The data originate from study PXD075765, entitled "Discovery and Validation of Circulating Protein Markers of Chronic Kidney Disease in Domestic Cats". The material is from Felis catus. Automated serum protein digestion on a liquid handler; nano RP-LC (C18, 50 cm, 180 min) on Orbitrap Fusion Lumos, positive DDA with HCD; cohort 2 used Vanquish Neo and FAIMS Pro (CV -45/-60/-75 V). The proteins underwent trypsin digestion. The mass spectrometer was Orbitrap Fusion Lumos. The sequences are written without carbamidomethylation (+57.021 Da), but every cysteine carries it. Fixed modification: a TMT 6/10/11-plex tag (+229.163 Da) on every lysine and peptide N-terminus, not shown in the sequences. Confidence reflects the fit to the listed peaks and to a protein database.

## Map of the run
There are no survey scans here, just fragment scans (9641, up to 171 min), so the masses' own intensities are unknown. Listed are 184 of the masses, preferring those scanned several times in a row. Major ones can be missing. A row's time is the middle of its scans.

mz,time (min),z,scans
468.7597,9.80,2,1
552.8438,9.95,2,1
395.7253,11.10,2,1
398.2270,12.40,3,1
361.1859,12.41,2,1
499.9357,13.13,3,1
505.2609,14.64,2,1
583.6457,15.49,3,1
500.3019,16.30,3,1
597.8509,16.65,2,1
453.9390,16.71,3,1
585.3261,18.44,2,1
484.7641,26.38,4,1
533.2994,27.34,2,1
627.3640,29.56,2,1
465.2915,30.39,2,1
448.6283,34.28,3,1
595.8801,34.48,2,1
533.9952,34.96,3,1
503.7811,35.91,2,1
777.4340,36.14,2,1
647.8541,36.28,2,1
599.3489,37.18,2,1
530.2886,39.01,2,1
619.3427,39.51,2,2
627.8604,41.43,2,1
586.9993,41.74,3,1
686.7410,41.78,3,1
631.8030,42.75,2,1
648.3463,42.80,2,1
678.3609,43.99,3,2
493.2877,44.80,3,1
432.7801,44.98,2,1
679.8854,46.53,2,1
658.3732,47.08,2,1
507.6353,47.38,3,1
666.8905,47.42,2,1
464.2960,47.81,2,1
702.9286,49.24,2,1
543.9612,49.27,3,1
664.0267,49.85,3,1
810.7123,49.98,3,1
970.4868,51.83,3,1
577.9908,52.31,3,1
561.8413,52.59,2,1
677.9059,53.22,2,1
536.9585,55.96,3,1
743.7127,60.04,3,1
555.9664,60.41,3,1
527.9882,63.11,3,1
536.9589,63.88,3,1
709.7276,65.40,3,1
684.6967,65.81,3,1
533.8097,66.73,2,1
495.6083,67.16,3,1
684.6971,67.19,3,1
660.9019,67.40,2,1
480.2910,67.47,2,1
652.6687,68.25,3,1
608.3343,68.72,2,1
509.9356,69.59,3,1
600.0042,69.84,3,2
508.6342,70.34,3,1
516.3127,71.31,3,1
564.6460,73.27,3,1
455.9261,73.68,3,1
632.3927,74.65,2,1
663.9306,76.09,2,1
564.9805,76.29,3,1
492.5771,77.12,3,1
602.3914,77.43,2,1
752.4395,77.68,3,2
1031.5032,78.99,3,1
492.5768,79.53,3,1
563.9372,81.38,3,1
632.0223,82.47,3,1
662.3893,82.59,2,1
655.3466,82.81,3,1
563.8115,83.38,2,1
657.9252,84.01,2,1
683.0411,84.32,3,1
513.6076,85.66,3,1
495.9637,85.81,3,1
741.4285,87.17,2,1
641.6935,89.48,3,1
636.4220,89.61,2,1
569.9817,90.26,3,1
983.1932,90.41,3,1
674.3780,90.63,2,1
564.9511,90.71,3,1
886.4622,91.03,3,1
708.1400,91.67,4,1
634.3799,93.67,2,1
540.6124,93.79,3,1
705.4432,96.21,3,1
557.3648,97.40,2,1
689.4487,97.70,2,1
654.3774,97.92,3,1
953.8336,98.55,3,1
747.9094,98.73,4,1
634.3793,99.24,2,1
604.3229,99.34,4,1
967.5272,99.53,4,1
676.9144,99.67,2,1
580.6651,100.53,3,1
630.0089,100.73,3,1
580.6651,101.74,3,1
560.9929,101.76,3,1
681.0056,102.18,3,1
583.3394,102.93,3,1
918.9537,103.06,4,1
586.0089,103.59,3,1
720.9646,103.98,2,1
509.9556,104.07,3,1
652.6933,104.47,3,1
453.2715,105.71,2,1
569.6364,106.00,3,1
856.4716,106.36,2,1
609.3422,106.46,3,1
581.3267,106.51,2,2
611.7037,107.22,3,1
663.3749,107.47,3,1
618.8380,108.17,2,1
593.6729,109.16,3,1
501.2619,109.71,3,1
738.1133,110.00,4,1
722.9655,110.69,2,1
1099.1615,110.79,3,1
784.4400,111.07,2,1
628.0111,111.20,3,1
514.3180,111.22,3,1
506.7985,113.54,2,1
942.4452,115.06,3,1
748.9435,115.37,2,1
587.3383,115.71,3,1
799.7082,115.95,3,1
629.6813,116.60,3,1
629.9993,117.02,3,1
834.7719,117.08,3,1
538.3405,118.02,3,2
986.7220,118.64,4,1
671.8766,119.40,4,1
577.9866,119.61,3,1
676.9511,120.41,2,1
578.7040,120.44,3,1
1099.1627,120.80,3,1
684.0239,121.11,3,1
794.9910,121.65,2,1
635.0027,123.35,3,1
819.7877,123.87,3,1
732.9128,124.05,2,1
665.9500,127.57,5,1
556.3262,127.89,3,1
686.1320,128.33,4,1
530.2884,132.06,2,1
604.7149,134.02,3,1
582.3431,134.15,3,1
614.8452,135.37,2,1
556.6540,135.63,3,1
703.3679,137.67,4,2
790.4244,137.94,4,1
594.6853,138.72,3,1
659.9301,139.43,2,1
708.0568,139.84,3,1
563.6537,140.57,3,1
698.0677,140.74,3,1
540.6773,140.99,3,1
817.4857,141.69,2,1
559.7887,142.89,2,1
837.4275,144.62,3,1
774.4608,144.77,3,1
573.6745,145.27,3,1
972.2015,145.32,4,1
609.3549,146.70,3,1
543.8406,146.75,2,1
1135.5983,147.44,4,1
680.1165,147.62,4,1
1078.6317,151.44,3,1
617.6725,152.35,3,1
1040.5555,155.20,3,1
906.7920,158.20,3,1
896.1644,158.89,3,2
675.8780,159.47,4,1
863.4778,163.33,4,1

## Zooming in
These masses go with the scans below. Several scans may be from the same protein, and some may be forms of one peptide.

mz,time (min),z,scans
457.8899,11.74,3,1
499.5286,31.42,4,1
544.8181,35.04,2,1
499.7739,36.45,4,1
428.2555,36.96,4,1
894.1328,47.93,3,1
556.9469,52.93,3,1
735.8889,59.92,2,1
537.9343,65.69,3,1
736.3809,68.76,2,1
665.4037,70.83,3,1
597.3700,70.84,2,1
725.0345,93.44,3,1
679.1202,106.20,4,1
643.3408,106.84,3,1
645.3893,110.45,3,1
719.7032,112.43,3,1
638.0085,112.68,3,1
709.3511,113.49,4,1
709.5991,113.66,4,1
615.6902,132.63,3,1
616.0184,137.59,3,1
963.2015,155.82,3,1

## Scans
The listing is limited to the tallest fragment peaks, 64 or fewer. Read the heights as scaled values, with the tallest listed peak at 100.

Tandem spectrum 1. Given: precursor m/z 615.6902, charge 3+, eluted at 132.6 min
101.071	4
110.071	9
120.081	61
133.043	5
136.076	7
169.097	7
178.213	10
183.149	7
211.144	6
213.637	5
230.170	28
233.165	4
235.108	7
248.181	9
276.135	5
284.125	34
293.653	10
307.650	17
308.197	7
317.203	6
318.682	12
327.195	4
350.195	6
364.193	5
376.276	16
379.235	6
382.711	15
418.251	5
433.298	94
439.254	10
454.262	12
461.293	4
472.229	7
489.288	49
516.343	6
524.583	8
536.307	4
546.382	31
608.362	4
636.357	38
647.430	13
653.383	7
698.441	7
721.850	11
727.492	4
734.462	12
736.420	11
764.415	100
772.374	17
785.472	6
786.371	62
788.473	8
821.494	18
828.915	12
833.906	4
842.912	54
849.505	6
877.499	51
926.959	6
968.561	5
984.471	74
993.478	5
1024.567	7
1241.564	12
Identified fragments:
m/z 376.276: y1
m/z 433.298: y2
m/z 546.382: y3
m/z 647.430: y4
m/z 734.462: y5
m/z 821.494: y6
m/z 968.561: y7
m/z 317.203: b1
m/z 418.251: b2
m/z 489.288: b3
m/z 636.357: b4
m/z 764.415: b5
m/z 877.499: b6
m/z 1024.567: b7
m/z 461.293: a3
m/z 608.362: a4
m/z 736.420: a5
m/z 849.505: a6
m/z 235.108: FS internal
m/z 276.135: FQ internal
m/z 101.071: Imm-Q
m/z 120.081: Imm-F
m/z 230.170: tag ion
Candidates, best first:
  STAFQLFSSTLGK (99%)

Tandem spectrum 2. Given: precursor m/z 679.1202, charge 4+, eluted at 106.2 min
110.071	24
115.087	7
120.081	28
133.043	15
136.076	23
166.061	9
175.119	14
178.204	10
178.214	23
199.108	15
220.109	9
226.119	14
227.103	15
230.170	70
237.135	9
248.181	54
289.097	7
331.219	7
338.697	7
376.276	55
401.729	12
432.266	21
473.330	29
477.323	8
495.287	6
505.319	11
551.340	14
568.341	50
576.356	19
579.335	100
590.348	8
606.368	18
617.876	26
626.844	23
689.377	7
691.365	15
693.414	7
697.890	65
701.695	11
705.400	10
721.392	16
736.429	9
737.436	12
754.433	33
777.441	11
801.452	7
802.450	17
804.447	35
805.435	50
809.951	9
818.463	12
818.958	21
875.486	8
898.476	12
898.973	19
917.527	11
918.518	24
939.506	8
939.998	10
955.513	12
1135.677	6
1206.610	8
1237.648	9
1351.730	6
Identified fragments:
m/z 376.276: y1
m/z 505.319: y2
m/z 606.368: y3
m/z 721.392: y4
m/z 1135.677: y6
m/z 568.341: y6²⁺
m/z 617.876: y7²⁺
m/z 697.890: y8²⁺
m/z 754.433: y9²⁺
m/z 818.958: y10²⁺
m/z 898.973: y11²⁺
m/z 955.513: y12²⁺
m/z 331.219: b1
m/z 432.266: b2
m/z 579.335: b3
m/z 804.447: b5
m/z 917.527: b6
m/z 1206.610: b8
m/z 689.377: y8-NH3²⁺
m/z 809.951: y10-H2O²⁺
m/z 551.340: a3
m/z 226.119: PQ internal
m/z 120.081: Imm-F
m/z 133.043: Imm-C(cam)
m/z 230.170: tag ion
Candidates, best first:
  TTFPQLCQ[Deamidated]LCVGKDTEK (80%)
  TTFPQ[Deamidated]LCQLCVGKDTEK (15%)
The site of the modification is ambiguous.

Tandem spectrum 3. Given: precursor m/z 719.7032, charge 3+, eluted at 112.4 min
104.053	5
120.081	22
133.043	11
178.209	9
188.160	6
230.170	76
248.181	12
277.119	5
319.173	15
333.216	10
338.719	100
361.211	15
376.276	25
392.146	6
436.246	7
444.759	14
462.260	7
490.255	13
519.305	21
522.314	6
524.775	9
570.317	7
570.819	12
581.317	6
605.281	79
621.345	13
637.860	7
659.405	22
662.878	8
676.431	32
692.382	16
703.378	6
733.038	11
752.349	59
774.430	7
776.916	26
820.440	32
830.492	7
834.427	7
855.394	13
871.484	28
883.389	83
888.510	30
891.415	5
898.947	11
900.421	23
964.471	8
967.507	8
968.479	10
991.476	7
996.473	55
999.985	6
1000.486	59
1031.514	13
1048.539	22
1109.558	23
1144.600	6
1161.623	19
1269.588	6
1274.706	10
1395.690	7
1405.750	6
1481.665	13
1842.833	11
Identified fragments:
m/z 376.276: y1
m/z 676.431: y4
m/z 338.719: y4²⁺
m/z 888.510: y6
m/z 444.759: y6²⁺
m/z 1048.539: y7
m/z 524.775: y7²⁺
m/z 1161.623: y8
m/z 581.317: y8²⁺
m/z 1274.706: y9
m/z 637.860: y9²⁺
m/z 1405.750: y10
m/z 703.378: y10²⁺
m/z 776.916: y11²⁺
m/z 834.427: y12²⁺
m/z 898.947: y13²⁺
m/z 361.211: b1
m/z 490.255: b2
m/z 605.281: b3
m/z 752.349: b4
m/z 883.389: b5
m/z 996.473: b6
m/z 1109.558: b7
m/z 1269.588: b8
m/z 1481.665: b10
m/z 891.415: b13²⁺
m/z 659.405: y4-NH3
m/z 774.430: y5-NH3
m/z 871.484: y6-NH3
m/z 436.246: y6-NH3²⁺
m/z 1031.514: y7-NH3
m/z 1144.600: y8-NH3
m/z 333.216: a1
m/z 462.260: a2
m/z 855.394: a5
m/z 968.479: a6
m/z 392.146: EDF internal
m/z 104.053: Imm-M
m/z 120.081: Imm-F
m/z 133.043: Imm-C(cam)
m/z 230.170: tag ion
Candidates, best first:
  MEDFMLLCPDGSRK (99%)

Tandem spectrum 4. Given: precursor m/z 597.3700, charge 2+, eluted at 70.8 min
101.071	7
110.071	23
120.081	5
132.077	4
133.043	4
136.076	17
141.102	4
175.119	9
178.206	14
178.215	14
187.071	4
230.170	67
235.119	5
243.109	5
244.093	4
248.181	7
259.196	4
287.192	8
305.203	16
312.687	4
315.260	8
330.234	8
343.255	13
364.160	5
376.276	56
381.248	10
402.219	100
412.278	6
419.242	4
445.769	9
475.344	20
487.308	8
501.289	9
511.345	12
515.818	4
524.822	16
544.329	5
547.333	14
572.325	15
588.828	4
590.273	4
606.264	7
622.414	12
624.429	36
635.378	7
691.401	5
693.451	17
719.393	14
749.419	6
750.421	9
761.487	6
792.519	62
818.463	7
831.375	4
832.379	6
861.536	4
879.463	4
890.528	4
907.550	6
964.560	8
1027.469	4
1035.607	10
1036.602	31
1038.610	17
Identified fragments:
m/z 376.276: y1
m/z 475.344: y2
m/z 622.414: y3
m/z 693.451: y4
m/z 792.519: y5
m/z 907.550: y6
m/z 287.192: b1
m/z 402.219: b2
m/z 501.289: b3
m/z 572.325: b4
m/z 719.393: b5
m/z 818.463: b6
m/z 890.528: y6-NH3
m/z 445.769: y6-NH3²⁺
m/z 259.196: a1
m/z 544.329: a4
m/z 691.401: a5
m/z 120.081: Imm-F
m/z 230.170: tag ion
Candidates, best first:
  GDVAFVK (99%)

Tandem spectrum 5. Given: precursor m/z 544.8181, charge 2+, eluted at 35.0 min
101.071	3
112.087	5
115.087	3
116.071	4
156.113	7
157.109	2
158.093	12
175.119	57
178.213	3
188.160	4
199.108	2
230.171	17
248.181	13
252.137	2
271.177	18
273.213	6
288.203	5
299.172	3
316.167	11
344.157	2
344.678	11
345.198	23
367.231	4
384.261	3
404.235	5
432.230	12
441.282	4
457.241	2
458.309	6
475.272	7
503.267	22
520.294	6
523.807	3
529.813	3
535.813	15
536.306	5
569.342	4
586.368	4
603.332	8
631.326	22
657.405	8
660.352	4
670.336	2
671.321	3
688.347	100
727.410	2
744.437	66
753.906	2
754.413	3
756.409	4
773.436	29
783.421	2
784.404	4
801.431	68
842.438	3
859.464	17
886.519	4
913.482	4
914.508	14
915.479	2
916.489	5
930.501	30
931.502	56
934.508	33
Identified fragments:
m/z 175.119: y1
m/z 288.203: y2
m/z 458.309: y4
m/z 586.368: y5
m/z 657.405: y6
m/z 744.437: y7
m/z 345.198: b1
m/z 432.230: b2
m/z 503.267: b3
m/z 631.326: b4
m/z 688.347: b5
m/z 801.431: b6
m/z 914.508: b7
m/z 157.109: y1-H2O
m/z 158.093: y1-NH3
m/z 271.177: y2-NH3
m/z 384.261: y3-NH3
m/z 441.282: y4-NH3
m/z 569.342: y5-NH3
m/z 727.410: y7-NH3
m/z 670.336: b5-H2O
m/z 671.321: b5-NH3
m/z 783.421: b6-H2O
m/z 784.404: b6-NH3
m/z 404.235: a2
m/z 475.272: a3
m/z 603.332: a4
m/z 660.352: a5
m/z 773.436: a6
m/z 886.519: a7
m/z 535.813: precursor-H2O²⁺
m/z 536.306: precursor-NH3²⁺
m/z 299.172: QGL internal
m/z 344.157: SAQG internal
m/z 101.071: Imm-Q
m/z 112.087: Imm-R-NH3
m/z 230.171: tag ion
Candidates, best first:
  DSAQGLLR (99%)

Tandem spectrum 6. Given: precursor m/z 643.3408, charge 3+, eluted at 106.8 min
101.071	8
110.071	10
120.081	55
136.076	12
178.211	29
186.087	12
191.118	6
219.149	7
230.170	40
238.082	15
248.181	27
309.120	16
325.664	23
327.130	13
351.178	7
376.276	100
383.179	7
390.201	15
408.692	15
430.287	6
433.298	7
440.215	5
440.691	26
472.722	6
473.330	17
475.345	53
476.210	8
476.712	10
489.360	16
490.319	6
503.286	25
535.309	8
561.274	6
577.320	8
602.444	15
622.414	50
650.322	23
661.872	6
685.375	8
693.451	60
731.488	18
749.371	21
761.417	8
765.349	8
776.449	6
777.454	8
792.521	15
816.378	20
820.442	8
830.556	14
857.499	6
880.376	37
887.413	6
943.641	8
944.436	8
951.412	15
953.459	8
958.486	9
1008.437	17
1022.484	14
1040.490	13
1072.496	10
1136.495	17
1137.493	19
Identified fragments:
m/z 376.276: y1
m/z 475.345: y2
m/z 622.414: y3
m/z 693.451: y4
m/z 792.521: y5
m/z 390.201: b1
m/z 503.286: b2
m/z 650.322: b3
m/z 765.349: b4
m/z 880.376: b5
m/z 951.412: b6
m/z 1008.437: b7
m/z 1136.495: b8
m/z 816.378: b5-CH4SO
m/z 887.413: b6-CH4SO
m/z 944.436: b7-CH4SO
m/z 1072.496: b8-CH4SO
m/z 186.087: GQ internal
m/z 101.071: Imm-Q
m/z 120.081: Imm-F
m/z 230.170: tag ion
m/z 1137.493: b8 isotope
Candidates, best first:
  CLM[Oxidation]DDAGQVAFVK (99%)

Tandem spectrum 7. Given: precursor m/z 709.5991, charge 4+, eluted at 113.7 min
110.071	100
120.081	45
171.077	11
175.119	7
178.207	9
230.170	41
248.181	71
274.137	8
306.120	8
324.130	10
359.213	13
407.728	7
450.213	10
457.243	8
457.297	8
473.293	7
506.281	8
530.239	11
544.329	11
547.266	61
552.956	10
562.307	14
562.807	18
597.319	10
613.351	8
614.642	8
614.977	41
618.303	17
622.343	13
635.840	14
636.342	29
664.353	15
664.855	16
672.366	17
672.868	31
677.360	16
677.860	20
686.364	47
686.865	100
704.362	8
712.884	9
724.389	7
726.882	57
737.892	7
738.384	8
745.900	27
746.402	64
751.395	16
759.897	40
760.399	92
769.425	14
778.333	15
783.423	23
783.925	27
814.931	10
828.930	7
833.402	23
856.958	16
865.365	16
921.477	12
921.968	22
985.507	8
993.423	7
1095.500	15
Identified fragments:
m/z 175.119: y1
m/z 450.213: y4
m/z 547.266: y5
m/z 274.137: y5²⁺
m/z 618.303: y6
m/z 778.333: y7
m/z 865.365: y8
m/z 993.423: y9
m/z 457.297: b2
m/z 544.329: b3
m/z 704.362: b4
m/z 833.402: b5
m/z 1095.500: b7
m/z 726.882: b8²⁺
m/z 783.423: b9²⁺
m/z 856.958: b10²⁺
m/z 921.477: b11²⁺
m/z 985.507: b12²⁺
m/z 530.239: y5-NH3
m/z 120.081: Imm-F
m/z 230.170: tag ion
m/z 783.925: b9²⁺ isotope
Candidates, best first:
  INSCEFDKIFEQSCAPGSMR as its M+1 isotope (99%)

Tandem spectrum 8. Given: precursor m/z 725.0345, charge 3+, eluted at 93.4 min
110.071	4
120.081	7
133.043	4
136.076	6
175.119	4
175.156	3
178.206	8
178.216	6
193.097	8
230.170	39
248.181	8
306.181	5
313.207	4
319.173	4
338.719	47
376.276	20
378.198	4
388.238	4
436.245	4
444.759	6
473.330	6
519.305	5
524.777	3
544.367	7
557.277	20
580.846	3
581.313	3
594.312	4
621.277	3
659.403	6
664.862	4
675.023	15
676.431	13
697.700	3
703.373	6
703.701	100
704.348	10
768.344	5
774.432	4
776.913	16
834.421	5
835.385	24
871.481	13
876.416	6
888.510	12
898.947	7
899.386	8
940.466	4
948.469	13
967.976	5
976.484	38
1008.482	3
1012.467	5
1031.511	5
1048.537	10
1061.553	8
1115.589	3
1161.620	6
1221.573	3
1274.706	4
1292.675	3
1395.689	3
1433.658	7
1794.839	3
Against scan 3, this peptide measures about 15.99 Da heavier. The peaks in common include that scan's y7²⁺, y8, y8²⁺, y9, y10²⁺, y11²⁺, y12²⁺ and y13²⁺. Moved by the same mass: that scan's b3 to 621.277, b4 to 768.344, b5 to 899.386, b6 to 1012.467.
Identified fragments:
m/z 376.276: y1
m/z 676.431: y4
m/z 338.719: y4²⁺
m/z 888.510: y6
m/z 444.759: y6²⁺
m/z 1048.537: y7
m/z 524.777: y7²⁺
m/z 1161.620: y8
m/z 581.313: y8²⁺
m/z 1274.706: y9
m/z 703.373: y10²⁺
m/z 776.913: y11²⁺
m/z 834.421: y12²⁺
m/z 898.947: y13²⁺
m/z 621.277: b3
m/z 768.344: b4
m/z 899.386: b5
m/z 1012.467: b6
m/z 659.403: y4-NH3
m/z 774.432: y5-NH3
m/z 871.481: y6-NH3
m/z 436.245: y6-NH3²⁺
m/z 1031.511: y7-NH3
m/z 557.277: b3-CH4SO
m/z 704.348: b4-CH4SO
m/z 835.385: b5-CH4SO
m/z 948.469: b6-CH4SO
m/z 1061.553: b7-CH4SO
m/z 1433.658: b10-CH4SO
m/z 703.701: precursor-CH4SO³⁺
m/z 120.081: Imm-F
m/z 133.043: Imm-C(cam)
m/z 230.170: tag ion
Candidates, best first:
  M[Oxidation]EDFMLLCPDGSRK (99%)

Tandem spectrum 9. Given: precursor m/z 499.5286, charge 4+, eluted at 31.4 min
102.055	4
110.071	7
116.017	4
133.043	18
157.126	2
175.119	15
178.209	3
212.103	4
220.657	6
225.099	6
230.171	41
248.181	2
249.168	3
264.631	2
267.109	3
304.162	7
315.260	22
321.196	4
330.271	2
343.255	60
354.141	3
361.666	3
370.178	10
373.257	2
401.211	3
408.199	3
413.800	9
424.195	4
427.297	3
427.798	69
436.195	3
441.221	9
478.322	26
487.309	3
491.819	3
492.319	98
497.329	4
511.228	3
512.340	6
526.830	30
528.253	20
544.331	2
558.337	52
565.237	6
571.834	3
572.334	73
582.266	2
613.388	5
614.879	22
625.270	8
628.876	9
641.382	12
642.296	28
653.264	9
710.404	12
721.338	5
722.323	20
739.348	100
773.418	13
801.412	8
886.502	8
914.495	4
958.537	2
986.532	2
Identified fragments:
m/z 175.119: y1
m/z 304.162: y2
m/z 441.221: y3
m/z 528.253: y4
m/z 264.631: y4²⁺
m/z 642.296: y5
m/z 739.348: y6
m/z 370.178: y6²⁺
m/z 343.255: b1
m/z 497.329: b3
m/z 427.798: b4²⁺
m/z 492.319: b5²⁺
m/z 572.334: b6²⁺
m/z 628.876: b7²⁺
m/z 424.195: y3-NH3
m/z 511.228: y4-NH3
m/z 625.270: y5-NH3
m/z 721.338: y6-H2O
m/z 722.323: y6-NH3
m/z 361.666: y6-NH3²⁺
m/z 315.260: a1
m/z 212.103: PN internal
m/z 225.099: SH internal
m/z 267.109: HE internal
m/z 354.141: SHE internal
m/z 436.195: PNSH internal
m/z 487.309: KE internal
m/z 512.340: PGK internal
m/z 544.331: GKE internal
m/z 565.237: PNSHE internal
m/z 641.382: PGKE internal
m/z 801.412: PGKEC internal
m/z 914.495: PGKECI internal
m/z 102.055: Imm-E
m/z 110.071: Imm-H
m/z 133.043: Imm-C(cam)
m/z 230.171: tag ion
Candidates, best first:
  IPGKECIPNSHER (99%)

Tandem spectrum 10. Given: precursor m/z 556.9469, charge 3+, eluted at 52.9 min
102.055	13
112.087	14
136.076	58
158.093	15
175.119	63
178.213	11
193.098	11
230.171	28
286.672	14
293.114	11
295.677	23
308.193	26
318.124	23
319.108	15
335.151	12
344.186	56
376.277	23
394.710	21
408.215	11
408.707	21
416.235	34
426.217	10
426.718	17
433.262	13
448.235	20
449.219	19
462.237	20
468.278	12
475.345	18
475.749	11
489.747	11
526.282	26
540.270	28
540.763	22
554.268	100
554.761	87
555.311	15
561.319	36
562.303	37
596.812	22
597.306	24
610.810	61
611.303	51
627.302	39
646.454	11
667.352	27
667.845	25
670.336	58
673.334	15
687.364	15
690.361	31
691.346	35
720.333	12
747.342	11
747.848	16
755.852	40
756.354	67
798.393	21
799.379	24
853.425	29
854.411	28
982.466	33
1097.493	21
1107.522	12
Identified fragments: no assignments
Candidates, best first: no peptide assigned

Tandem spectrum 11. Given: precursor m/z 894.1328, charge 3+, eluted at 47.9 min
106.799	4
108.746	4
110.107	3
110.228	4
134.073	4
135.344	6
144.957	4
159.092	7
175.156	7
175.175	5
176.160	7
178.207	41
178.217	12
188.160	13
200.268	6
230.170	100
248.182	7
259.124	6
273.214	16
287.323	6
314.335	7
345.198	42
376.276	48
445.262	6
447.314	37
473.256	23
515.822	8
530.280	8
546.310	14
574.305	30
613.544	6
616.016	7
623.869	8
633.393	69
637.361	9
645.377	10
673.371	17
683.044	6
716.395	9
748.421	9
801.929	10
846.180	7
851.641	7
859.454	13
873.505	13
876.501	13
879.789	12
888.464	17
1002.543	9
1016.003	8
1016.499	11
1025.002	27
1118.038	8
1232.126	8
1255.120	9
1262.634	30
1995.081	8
Identified fragments:
m/z 376.276: y1
m/z 447.314: y2
m/z 633.393: y3
m/z 748.421: y4
m/z 345.198: b1
m/z 473.256: b2
m/z 574.305: b3
m/z 673.371: b4
m/z 515.822: b5²⁺
m/z 637.361: b7²⁺
m/z 716.395: b9²⁺
m/z 801.929: b11²⁺
m/z 859.454: y5-H2O
m/z 445.262: a2
m/z 546.310: a3
m/z 645.377: a4
m/z 888.464: precursor-NH3³⁺
m/z 159.092: Imm-W
m/z 230.170: tag ion
Candidates, best first:
  DQTVKENTGGNNSEDWAK (99%)

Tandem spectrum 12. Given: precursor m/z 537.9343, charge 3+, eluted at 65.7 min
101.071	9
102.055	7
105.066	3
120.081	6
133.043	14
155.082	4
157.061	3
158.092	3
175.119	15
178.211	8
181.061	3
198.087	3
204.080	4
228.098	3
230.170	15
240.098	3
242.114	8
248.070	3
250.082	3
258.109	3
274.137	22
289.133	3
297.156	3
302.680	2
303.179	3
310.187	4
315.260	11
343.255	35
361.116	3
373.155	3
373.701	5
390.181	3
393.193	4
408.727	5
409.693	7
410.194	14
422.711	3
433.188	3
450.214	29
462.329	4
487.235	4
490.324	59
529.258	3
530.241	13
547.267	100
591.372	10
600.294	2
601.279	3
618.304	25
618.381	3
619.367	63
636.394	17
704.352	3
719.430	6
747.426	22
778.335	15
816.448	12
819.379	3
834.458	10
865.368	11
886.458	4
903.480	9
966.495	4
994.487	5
Identified fragments:
m/z 175.119: y1
m/z 393.193: y3
m/z 450.214: y4
m/z 547.267: y5
m/z 274.137: y5²⁺
m/z 618.304: y6
m/z 778.335: y7
m/z 865.368: y8
m/z 433.188: y8²⁺
m/z 343.255: b1
m/z 490.324: b2
m/z 619.367: b3
m/z 747.426: b4
m/z 834.458: b5
m/z 994.487: b6
m/z 158.092: y1-NH3
m/z 289.133: y2-NH3
m/z 529.258: y5-H2O
m/z 530.241: y5-NH3
m/z 600.294: y6-H2O
m/z 601.279: y6-NH3
m/z 816.448: b5-H2O
m/z 315.260: a1
m/z 462.329: a2
m/z 591.372: a3
m/z 719.430: a4
m/z 966.495: a6
m/z 155.082: PG internal
m/z 240.098: EQ-H2O internal
m/z 242.114: PGS internal
m/z 248.070: SC internal
m/z 258.109: EQ internal
m/z 373.155: PGSM internal
m/z 101.071: Imm-Q
m/z 102.055: Imm-E
m/z 120.081: Imm-F
m/z 133.043: Imm-C(cam)
m/z 230.170: tag ion
Candidates, best first:
  IFEQSCAPGSMR (99%)

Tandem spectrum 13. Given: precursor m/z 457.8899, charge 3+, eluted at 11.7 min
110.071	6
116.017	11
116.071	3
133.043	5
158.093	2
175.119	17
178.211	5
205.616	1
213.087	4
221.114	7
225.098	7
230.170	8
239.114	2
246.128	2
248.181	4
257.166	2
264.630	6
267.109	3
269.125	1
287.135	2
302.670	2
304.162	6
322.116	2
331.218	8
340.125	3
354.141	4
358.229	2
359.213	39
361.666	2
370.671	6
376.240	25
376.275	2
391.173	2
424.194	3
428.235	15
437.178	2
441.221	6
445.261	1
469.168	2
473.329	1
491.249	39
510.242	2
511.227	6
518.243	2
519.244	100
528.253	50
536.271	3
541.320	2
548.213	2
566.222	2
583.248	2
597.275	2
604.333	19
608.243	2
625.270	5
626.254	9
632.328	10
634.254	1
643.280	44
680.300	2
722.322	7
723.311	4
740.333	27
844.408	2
Against scan 9, the neutral mass is about 623.44 Da lighter. Shared peaks include scan 9's y1, y2, y3, y4 and y4²⁺.
Identified fragments:
m/z 175.119: y1
m/z 304.162: y2
m/z 441.221: y3
m/z 221.114: y3²⁺
m/z 528.253: y4
m/z 264.630: y4²⁺
m/z 643.280: y5
m/z 740.333: y6
m/z 370.671: y6²⁺
m/z 359.213: b1
m/z 519.244: b2
m/z 632.328: b3
m/z 844.408: b5
m/z 158.093: y1-NH3
m/z 287.135: y2-NH3
m/z 424.194: y3-NH3
m/z 510.242: y4-H2O
m/z 511.227: y4-NH3
m/z 625.270: y5-H2O
m/z 626.254: y5-NH3
m/z 722.322: y6-H2O
m/z 723.311: y6-NH3
m/z 361.666: y6-H2O²⁺
m/z 331.218: a1
m/z 491.249: a2
m/z 604.333: a3
m/z 213.087: PN[Deamidated] internal
m/z 225.098: SH internal
m/z 239.114: HE-CO internal
m/z 267.109: HE internal
m/z 322.116: N[Deamidated]SH-H2O internal
m/z 340.125: N[Deamidated]SH internal
m/z 354.141: SHE internal
m/z 437.178: PN[Deamidated]SH internal
m/z 469.168: N[Deamidated]SHE internal
m/z 566.222: PN[Deamidated]SHE internal
m/z 110.071: Imm-H
m/z 133.043: Imm-C(cam)
m/z 230.170: tag ion
Candidates, best first:
  ECIPN[Deamidated]SHER (99%)

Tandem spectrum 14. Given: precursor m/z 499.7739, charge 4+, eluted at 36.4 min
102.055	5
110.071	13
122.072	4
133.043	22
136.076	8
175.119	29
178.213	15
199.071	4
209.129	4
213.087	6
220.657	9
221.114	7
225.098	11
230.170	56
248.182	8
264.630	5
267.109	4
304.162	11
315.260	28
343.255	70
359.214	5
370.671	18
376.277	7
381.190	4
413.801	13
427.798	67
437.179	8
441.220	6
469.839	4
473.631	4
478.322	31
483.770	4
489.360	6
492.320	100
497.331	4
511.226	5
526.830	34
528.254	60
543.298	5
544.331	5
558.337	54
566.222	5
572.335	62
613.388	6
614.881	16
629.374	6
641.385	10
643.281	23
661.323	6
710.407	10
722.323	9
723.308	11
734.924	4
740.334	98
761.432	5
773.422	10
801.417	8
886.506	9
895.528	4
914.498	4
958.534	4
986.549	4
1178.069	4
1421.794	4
Relative to scan 9, this peptide measures about 0.98 Da heavier. Shared peaks include that scan's b4²⁺, b5²⁺, b6²⁺, y1, y2, y3, y4 and y4²⁺. Shifted by that mass, divided by the ion's charge: scan 9's y5 to 643.281, y6 to 740.334, y6²⁺ to 370.671.
Identified fragments:
m/z 175.119: y1
m/z 304.162: y2
m/z 441.220: y3
m/z 221.114: y3²⁺
m/z 528.254: y4
m/z 264.630: y4²⁺
m/z 643.281: y5
m/z 740.334: y6
m/z 370.671: y6²⁺
m/z 343.255: b1
m/z 497.331: b3
m/z 427.798: b4²⁺
m/z 492.320: b5²⁺
m/z 572.335: b6²⁺
m/z 734.924: b9²⁺
m/z 511.226: y4-NH3
m/z 722.323: y6-H2O
m/z 723.308: y6-NH3
m/z 315.260: a1
m/z 213.087: PN[Deamidated] internal
m/z 225.098: SH internal
m/z 267.109: HE internal
m/z 437.179: PN[Deamidated]SH internal
m/z 544.331: GKE internal
m/z 566.222: PN[Deamidated]SHE internal
m/z 641.385: PGKE internal
m/z 801.417: PGKEC internal
m/z 914.498: PGKECI internal
m/z 102.055: Imm-E
m/z 110.071: Imm-H
m/z 133.043: Imm-C(cam)
m/z 230.170: tag ion
Candidates, best first:
  IPGKECIPN[Deamidated]SHER (99%)

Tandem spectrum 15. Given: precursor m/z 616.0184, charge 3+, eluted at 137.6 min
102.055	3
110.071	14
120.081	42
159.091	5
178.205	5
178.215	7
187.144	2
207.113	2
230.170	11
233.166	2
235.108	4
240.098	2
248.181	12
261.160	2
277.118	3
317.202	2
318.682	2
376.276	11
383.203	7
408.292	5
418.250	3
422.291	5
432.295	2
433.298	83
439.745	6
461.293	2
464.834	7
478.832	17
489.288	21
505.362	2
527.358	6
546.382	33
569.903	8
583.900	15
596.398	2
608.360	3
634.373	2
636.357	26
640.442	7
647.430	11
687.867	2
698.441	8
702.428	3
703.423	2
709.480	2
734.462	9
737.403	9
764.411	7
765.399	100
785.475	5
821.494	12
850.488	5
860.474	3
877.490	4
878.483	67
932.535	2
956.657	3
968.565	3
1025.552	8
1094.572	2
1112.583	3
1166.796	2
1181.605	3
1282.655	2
Compared with scan 1, this peptide measures about 0.98 Da heavier. Shared peaks include that scan's b4, y1, y2, y3, y4, y5, y6 and y7. Moved by the same mass: that scan's b5 to 765.399, b6 to 878.483, b7 to 1025.552.
Identified fragments:
m/z 376.276: y1
m/z 433.298: y2
m/z 546.382: y3
m/z 647.430: y4
m/z 734.462: y5
m/z 821.494: y6
m/z 968.565: y7
m/z 317.202: b1
m/z 418.250: b2
m/z 489.288: b3
m/z 636.357: b4
m/z 765.399: b5
m/z 878.483: b6
m/z 1025.552: b7
m/z 1112.583: b8
m/z 860.474: b6-H2O
m/z 1094.572: b8-H2O
m/z 1181.605: b9-H2O
m/z 1282.655: b10-H2O
m/z 461.293: a3
m/z 608.360: a4
m/z 737.403: a5
m/z 850.488: a6
m/z 207.113: FS-CO internal
m/z 233.166: LF-CO internal
m/z 235.108: FS internal
m/z 261.160: LF internal
m/z 277.118: FQ[Deamidated] internal
m/z 120.081: Imm-F
m/z 230.170: tag ion
Candidates, best first:
  STAFQ[Deamidated]LFSSTLGK (99%)

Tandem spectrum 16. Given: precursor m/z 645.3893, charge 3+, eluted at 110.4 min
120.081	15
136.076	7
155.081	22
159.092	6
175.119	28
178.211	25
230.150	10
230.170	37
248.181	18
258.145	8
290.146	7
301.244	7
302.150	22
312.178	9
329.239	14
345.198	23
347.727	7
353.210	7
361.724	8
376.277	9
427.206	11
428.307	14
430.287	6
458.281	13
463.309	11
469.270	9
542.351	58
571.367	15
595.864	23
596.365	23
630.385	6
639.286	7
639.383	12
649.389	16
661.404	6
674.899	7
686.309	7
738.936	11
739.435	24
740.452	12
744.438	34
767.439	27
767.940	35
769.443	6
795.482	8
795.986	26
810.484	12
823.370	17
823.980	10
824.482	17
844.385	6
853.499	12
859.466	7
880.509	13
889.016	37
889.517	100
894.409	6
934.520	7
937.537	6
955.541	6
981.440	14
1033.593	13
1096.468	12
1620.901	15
Relative to scan 5, this peptide measures about 845.52 Da heavier. Shared peaks include that scan's b1, y1 and y7.
Identified fragments:
m/z 175.119: y1
m/z 744.438: y7
m/z 859.466: y8
m/z 795.482: y12²⁺
m/z 345.198: b1
m/z 458.281: b2
m/z 571.367: b3
m/z 595.864: b6²⁺
m/z 639.383: b7²⁺
m/z 674.899: b8²⁺
m/z 767.439: b10²⁺
m/z 823.980: b11²⁺
m/z 430.287: a2
m/z 120.081: Imm-F
m/z 230.170: tag ion
m/z 596.365: b6²⁺ isotope
m/z 767.940: b10²⁺ isotope
m/z 824.482: b11²⁺ isotope
Candidates, best first:
  DLLFKDSAQGLLR (99%)

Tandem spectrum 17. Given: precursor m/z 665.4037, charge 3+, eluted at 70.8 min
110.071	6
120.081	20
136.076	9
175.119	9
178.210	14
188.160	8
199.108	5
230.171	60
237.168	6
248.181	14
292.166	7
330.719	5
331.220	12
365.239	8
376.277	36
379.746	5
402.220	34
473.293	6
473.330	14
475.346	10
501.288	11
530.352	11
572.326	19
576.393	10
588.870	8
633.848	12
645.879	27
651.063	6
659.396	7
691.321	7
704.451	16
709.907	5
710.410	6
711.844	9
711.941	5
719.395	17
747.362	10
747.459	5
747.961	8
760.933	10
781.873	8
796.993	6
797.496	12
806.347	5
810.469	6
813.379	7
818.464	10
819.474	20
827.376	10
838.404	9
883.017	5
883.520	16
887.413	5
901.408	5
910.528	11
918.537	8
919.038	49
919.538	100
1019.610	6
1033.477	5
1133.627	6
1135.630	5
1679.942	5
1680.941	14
Compared with scan 4, this peptide measures about 800.46 Da heavier. Shared peaks include that scan's b2, b3, b4, b5, b6, y1 and y2.
Identified fragments:
m/z 376.277: y1
m/z 475.346: y2
m/z 576.393: y3
m/z 704.451: y4
m/z 819.474: y5
m/z 588.870: y6²⁺
m/z 711.941: y8²⁺
m/z 747.459: y9²⁺
m/z 796.993: y10²⁺
m/z 402.220: b2
m/z 501.288: b3
m/z 572.326: b4
m/z 719.395: b5
m/z 818.464: b6
m/z 645.879: b8²⁺
m/z 709.907: b9²⁺
m/z 473.293: a3
m/z 659.396: precursor-H2O³⁺
m/z 120.081: Imm-F
m/z 230.171: tag ion
m/z 710.410: b9²⁺ isotope
m/z 747.961: y9²⁺ isotope
m/z 797.496: y10²⁺ isotope
Candidates, best first:
  GDVAFVKDQTVK (99%)

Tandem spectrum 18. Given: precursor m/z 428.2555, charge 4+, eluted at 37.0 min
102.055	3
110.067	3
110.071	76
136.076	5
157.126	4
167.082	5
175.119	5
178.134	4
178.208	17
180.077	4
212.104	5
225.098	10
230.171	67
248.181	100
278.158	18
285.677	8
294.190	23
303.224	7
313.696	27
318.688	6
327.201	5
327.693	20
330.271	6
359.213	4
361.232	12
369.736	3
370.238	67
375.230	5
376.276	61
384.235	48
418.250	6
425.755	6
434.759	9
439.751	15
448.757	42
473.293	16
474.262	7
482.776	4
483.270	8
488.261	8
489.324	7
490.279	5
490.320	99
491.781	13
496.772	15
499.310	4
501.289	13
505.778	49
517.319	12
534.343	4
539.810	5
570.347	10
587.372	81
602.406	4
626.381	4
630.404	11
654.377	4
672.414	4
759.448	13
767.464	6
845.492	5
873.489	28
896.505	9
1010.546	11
Identified fragments:
m/z 376.276: y1
m/z 490.320: y2
m/z 587.372: y3
m/z 294.190: y3²⁺
m/z 278.158: b3²⁺
m/z 654.377: b4
m/z 327.693: b4²⁺
m/z 767.464: b5
m/z 384.235: b5²⁺
m/z 896.505: b6
m/z 448.757: b6²⁺
m/z 1010.546: b7
m/z 505.778: b7²⁺
m/z 473.293: y2-NH3
m/z 570.347: y3-NH3
m/z 285.677: y3-NH3²⁺
m/z 318.688: b4-H2O²⁺
m/z 375.230: b5-H2O²⁺
m/z 439.751: b6-H2O²⁺
m/z 496.772: b7-H2O²⁺
m/z 626.381: a4
m/z 212.104: PN internal
m/z 102.055: Imm-E
m/z 110.071: Imm-H
m/z 230.171: tag ion
Candidates, best first:
  HSTVLENLPNK (99%)

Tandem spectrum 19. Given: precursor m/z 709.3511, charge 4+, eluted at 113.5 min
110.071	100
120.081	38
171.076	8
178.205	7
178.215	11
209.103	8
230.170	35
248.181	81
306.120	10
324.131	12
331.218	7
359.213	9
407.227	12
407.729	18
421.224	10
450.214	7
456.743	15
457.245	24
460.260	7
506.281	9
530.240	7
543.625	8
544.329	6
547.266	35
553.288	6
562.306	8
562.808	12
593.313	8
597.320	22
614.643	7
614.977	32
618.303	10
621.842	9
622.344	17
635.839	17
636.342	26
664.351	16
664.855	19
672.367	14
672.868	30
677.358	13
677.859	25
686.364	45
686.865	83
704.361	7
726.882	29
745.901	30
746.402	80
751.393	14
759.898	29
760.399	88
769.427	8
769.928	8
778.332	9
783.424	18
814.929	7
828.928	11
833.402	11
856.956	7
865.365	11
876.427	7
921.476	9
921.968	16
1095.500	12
Relative to scan 12, the neutral mass is about 1222.59 Da heavier. Recurring here: scan 12's y4, y5, y6, y7 and y8.
Identified fragments:
m/z 450.214: y4
m/z 547.266: y5
m/z 618.303: y6
m/z 778.332: y7
m/z 865.365: y8
m/z 544.329: b3
m/z 704.361: b4
m/z 833.402: b5
m/z 1095.500: b7
m/z 726.882: b8²⁺
m/z 783.424: b9²⁺
m/z 856.956: b10²⁺
m/z 921.476: b11²⁺
m/z 530.240: y5-NH3
m/z 120.081: Imm-F
m/z 230.170: tag ion
Candidates, best first:
  INSCEFDKIFEQSCAPGSMR (99%)

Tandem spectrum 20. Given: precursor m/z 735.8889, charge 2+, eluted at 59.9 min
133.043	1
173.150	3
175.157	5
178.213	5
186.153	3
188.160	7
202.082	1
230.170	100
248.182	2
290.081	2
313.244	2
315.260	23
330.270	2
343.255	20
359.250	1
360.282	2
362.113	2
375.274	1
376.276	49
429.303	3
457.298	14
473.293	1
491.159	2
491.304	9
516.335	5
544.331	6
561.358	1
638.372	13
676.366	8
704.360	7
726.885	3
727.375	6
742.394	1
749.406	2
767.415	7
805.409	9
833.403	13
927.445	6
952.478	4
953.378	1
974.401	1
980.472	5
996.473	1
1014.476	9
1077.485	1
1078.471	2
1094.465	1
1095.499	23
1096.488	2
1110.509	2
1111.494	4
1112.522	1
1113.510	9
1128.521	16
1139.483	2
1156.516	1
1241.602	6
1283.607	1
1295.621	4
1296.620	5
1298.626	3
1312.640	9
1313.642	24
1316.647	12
Against scan 19, the neutral mass is about 1363.61 Da lighter. Recurring here: scan 19's b3, b4, b5 and b7.
Identified fragments:
m/z 376.276: y1
m/z 491.304: y2
m/z 638.372: y3
m/z 767.415: y4
m/z 927.445: y5
m/z 1014.476: y6
m/z 1128.521: y7
m/z 343.255: b1
m/z 457.298: b2
m/z 544.331: b3
m/z 704.360: b4
m/z 833.403: b5
m/z 980.472: b6
m/z 1095.499: b7
m/z 359.250: y1-NH3
m/z 473.293: y2-H2O
m/z 749.406: y4-H2O
m/z 996.473: y6-H2O
m/z 1110.509: y7-H2O
m/z 1111.494: y7-NH3
m/z 1077.485: b7-H2O
m/z 1078.471: b7-NH3
m/z 315.260: a1
m/z 429.303: a2
m/z 516.335: a3
m/z 676.366: a4
m/z 805.409: a5
m/z 952.478: a6
m/z 726.885: precursor-H2O²⁺
m/z 727.375: precursor-NH3²⁺
m/z 202.082: NS internal
m/z 290.081: CE internal
m/z 362.113: NSC internal
m/z 491.159: NSCE internal
m/z 133.043: Imm-C(cam)
m/z 230.170: tag ion
Candidates, best first:
  INSCEFDK (99%)

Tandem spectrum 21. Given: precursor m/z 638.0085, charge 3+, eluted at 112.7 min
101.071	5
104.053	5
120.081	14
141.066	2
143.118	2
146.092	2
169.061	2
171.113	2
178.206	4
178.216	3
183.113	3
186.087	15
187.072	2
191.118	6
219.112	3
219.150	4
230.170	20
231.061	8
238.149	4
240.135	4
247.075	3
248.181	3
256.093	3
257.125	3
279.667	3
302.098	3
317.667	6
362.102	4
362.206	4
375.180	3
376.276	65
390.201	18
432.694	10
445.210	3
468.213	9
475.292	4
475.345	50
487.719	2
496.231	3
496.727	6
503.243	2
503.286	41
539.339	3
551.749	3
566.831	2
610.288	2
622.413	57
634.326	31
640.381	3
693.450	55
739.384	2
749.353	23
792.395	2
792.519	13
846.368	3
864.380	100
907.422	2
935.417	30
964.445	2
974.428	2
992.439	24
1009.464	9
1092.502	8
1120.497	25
Relative to scan 6, the neutral mass is about 16.00 Da lighter. Shared peaks include scan 6's b1, b2, y1, y2, y3, y4 and y5. Moved by the same mass: that scan's b3 to 634.326, b4 to 749.353, b5 to 864.380, b6 to 935.417, b7 to 992.439.
Identified fragments:
m/z 376.276: y1
m/z 475.345: y2
m/z 622.413: y3
m/z 693.450: y4
m/z 792.519: y5
m/z 390.201: b1
m/z 503.286: b2
m/z 634.326: b3
m/z 749.353: b4
m/z 864.380: b5
m/z 935.417: b6
m/z 992.439: b7
m/z 1120.497: b8
m/z 846.368: b5-H2O
m/z 974.428: b7-H2O
m/z 362.206: a1
m/z 475.292: a2
m/z 907.422: a6
m/z 964.445: a7
m/z 1092.502: a8
m/z 143.118: VA-CO internal
m/z 171.113: VA internal
m/z 186.087: GQ internal
m/z 187.072: DA internal
m/z 191.118: AF-CO internal
m/z 219.112: AF internal
m/z 231.061: DD internal
m/z 247.075: MD internal
m/z 257.125: AGQ internal
m/z 302.098: DDA internal
m/z 362.102: MDD internal
m/z 101.071: Imm-Q
m/z 104.053: Imm-M
m/z 120.081: Imm-F
m/z 230.170: tag ion
Candidates, best first:
  CLMDDAGQVAFVK (99%)

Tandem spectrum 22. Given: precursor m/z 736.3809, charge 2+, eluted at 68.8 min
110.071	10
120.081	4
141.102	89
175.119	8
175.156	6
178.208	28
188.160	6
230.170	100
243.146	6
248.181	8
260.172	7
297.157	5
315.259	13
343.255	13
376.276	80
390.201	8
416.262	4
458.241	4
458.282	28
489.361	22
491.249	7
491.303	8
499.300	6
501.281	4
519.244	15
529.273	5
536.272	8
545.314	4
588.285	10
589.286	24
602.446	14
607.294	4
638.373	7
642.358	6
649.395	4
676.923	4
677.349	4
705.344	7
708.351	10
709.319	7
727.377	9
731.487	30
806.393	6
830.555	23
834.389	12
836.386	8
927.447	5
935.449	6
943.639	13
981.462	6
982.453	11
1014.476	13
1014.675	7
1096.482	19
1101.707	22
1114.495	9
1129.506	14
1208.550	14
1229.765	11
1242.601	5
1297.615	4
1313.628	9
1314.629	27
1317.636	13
Against scan 20, this peptide measures about 0.98 Da heavier. The peaks in common include scan 20's b1, y1, y2, y3, y5 and y6. Shifted by that mass: scan 20's b2 to 458.282, b3 to 545.314, b4 to 705.344, b5 to 834.389, b6 to 981.462.
Identified fragments:
m/z 376.276: y1
m/z 491.303: y2
m/z 638.373: y3
m/z 927.447: y5
m/z 1014.476: y6
m/z 1129.506: y7
m/z 343.255: b1
m/z 458.282: b2
m/z 545.314: b3
m/z 705.344: b4
m/z 834.389: b5
m/z 981.462: b6
m/z 1096.482: b7
m/z 315.259: a1
m/z 677.349: a4
m/z 806.393: a5
m/z 727.377: precursor-H2O²⁺
m/z 120.081: Imm-F
m/z 230.170: tag ion
Candidates, best first:
  IN[Deamidated]SCEFDK (99%)

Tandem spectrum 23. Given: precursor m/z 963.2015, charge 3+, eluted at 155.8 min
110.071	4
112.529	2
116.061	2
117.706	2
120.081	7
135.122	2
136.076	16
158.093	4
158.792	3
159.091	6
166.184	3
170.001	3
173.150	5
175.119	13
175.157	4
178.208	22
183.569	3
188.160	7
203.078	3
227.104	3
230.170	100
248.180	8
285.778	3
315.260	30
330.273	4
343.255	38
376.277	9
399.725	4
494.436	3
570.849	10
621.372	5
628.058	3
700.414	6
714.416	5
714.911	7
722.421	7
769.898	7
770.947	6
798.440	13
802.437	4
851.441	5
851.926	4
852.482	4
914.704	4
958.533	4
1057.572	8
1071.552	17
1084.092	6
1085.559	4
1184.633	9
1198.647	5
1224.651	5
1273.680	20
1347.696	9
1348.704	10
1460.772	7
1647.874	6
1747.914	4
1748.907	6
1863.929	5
Identified fragments:
m/z 175.119: y1
m/z 722.421: y6
m/z 1071.552: y9
m/z 1184.633: y10
m/z 1347.696: y11
m/z 1460.772: y12
m/z 1747.914: y14
m/z 1224.651: y18²⁺
m/z 343.255: b1
m/z 570.849: b6²⁺
m/z 621.372: b7²⁺
m/z 714.416: b8²⁺
m/z 770.947: b9²⁺
m/z 852.482: b10²⁺
m/z 158.093: y1-NH3
m/z 315.260: a1
m/z 798.440: PPKMD internal
m/z 802.437: PKMDT internal
m/z 136.076: Imm-Y
m/z 159.091: Imm-W
m/z 230.170: tag ion
m/z 714.911: b8²⁺ isotope
m/z 1348.704: y11 isotope
m/z 1748.907: y14 isotope
Candidates, best first:
  IPPKMDTWLYLGYEYVTALR (99%)

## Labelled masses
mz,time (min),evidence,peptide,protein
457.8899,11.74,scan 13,ECIPN[Deamidated]SHER,Serotransferrin (A0ABI7XZV6)
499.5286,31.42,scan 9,IPGKECIPNSHER,Serotransferrin (A0ABI7XZV6)
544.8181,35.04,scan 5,DSAQGLLR,Serotransferrin (A0ABI7XZV6)
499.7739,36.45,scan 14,IPGKECIPN[Deamidated]SHER,Serotransferrin (A0ABI7XZV6)
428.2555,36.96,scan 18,HSTVLENLPNK,Serotransferrin (A0ABI7XZV6)
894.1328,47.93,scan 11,DQTVKENTGGNNSEDWAK,Serotransferrin (A0ABI7XZV6)
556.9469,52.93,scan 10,unlabelled,-
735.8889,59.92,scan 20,INSCEFDK,Serotransferrin (A0ABI7XZV6)
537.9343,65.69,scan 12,IFEQSCAPGSMR,Serotransferrin (A0ABI7XZV6)
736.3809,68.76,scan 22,IN[Deamidated]SCEFDK,Serotransferrin (A0ABI7XZV6)
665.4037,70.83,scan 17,GDVAFVKDQTVK,Serotransferrin (A0ABI7XZV6)
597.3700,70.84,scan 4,GDVAFVK,Serotransferrin (A0ABI7XZV6)
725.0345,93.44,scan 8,M[Oxidation]EDFMLLCPDGSRK,Serotransferrin (A0ABI7XZV6)
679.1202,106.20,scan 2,TTFPQLCQ[Deamidated]LCVGKDTEK (site uncertain),Serotransferrin (A0ABI7XZV6)
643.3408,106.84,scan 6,CLM[Oxidation]DDAGQVAFVK,Serotransferrin (A0ABI7XZV6)
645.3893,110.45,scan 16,DLLFKDSAQGLLR,Serotransferrin (A0ABI7XZV6)
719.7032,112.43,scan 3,MEDFMLLCPDGSRK,Serotransferrin (A0ABI7XZV6)
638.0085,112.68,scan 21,CLMDDAGQVAFVK,Serotransferrin (A0ABI7XZV6)
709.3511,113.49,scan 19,INSCEFDKIFEQSCAPGSMR,Serotransferrin (A0ABI7XZV6)
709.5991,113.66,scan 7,INSCEFDKIFEQSCAPGSMR as its M+1 isotope,Serotransferrin (A0ABI7XZV6)
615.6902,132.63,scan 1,STAFQLFSSTLGK,Serotransferrin (A0ABI7XZV6)
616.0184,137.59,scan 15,STAFQ[Deamidated]LFSSTLGK,Serotransferrin (A0ABI7XZV6)
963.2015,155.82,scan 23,IPPKMDTWLYLGYEYVTALR,Serotransferrin (A0ABI7XZV6)

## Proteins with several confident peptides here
- Scans 1, 2, 3, 4, 5, 6, 7, 8, 9, 11, 12, 13, 14, 15, 16, 17, 18, 19, 20, 21, 22 and 23: 16 peptides of Serotransferrin (TF, A0ABI7XZV6). These scans cover residues 184-200, 218-241, 303-348, 497-516, 530-542, 557-581 and 585-598 of its 708 residues.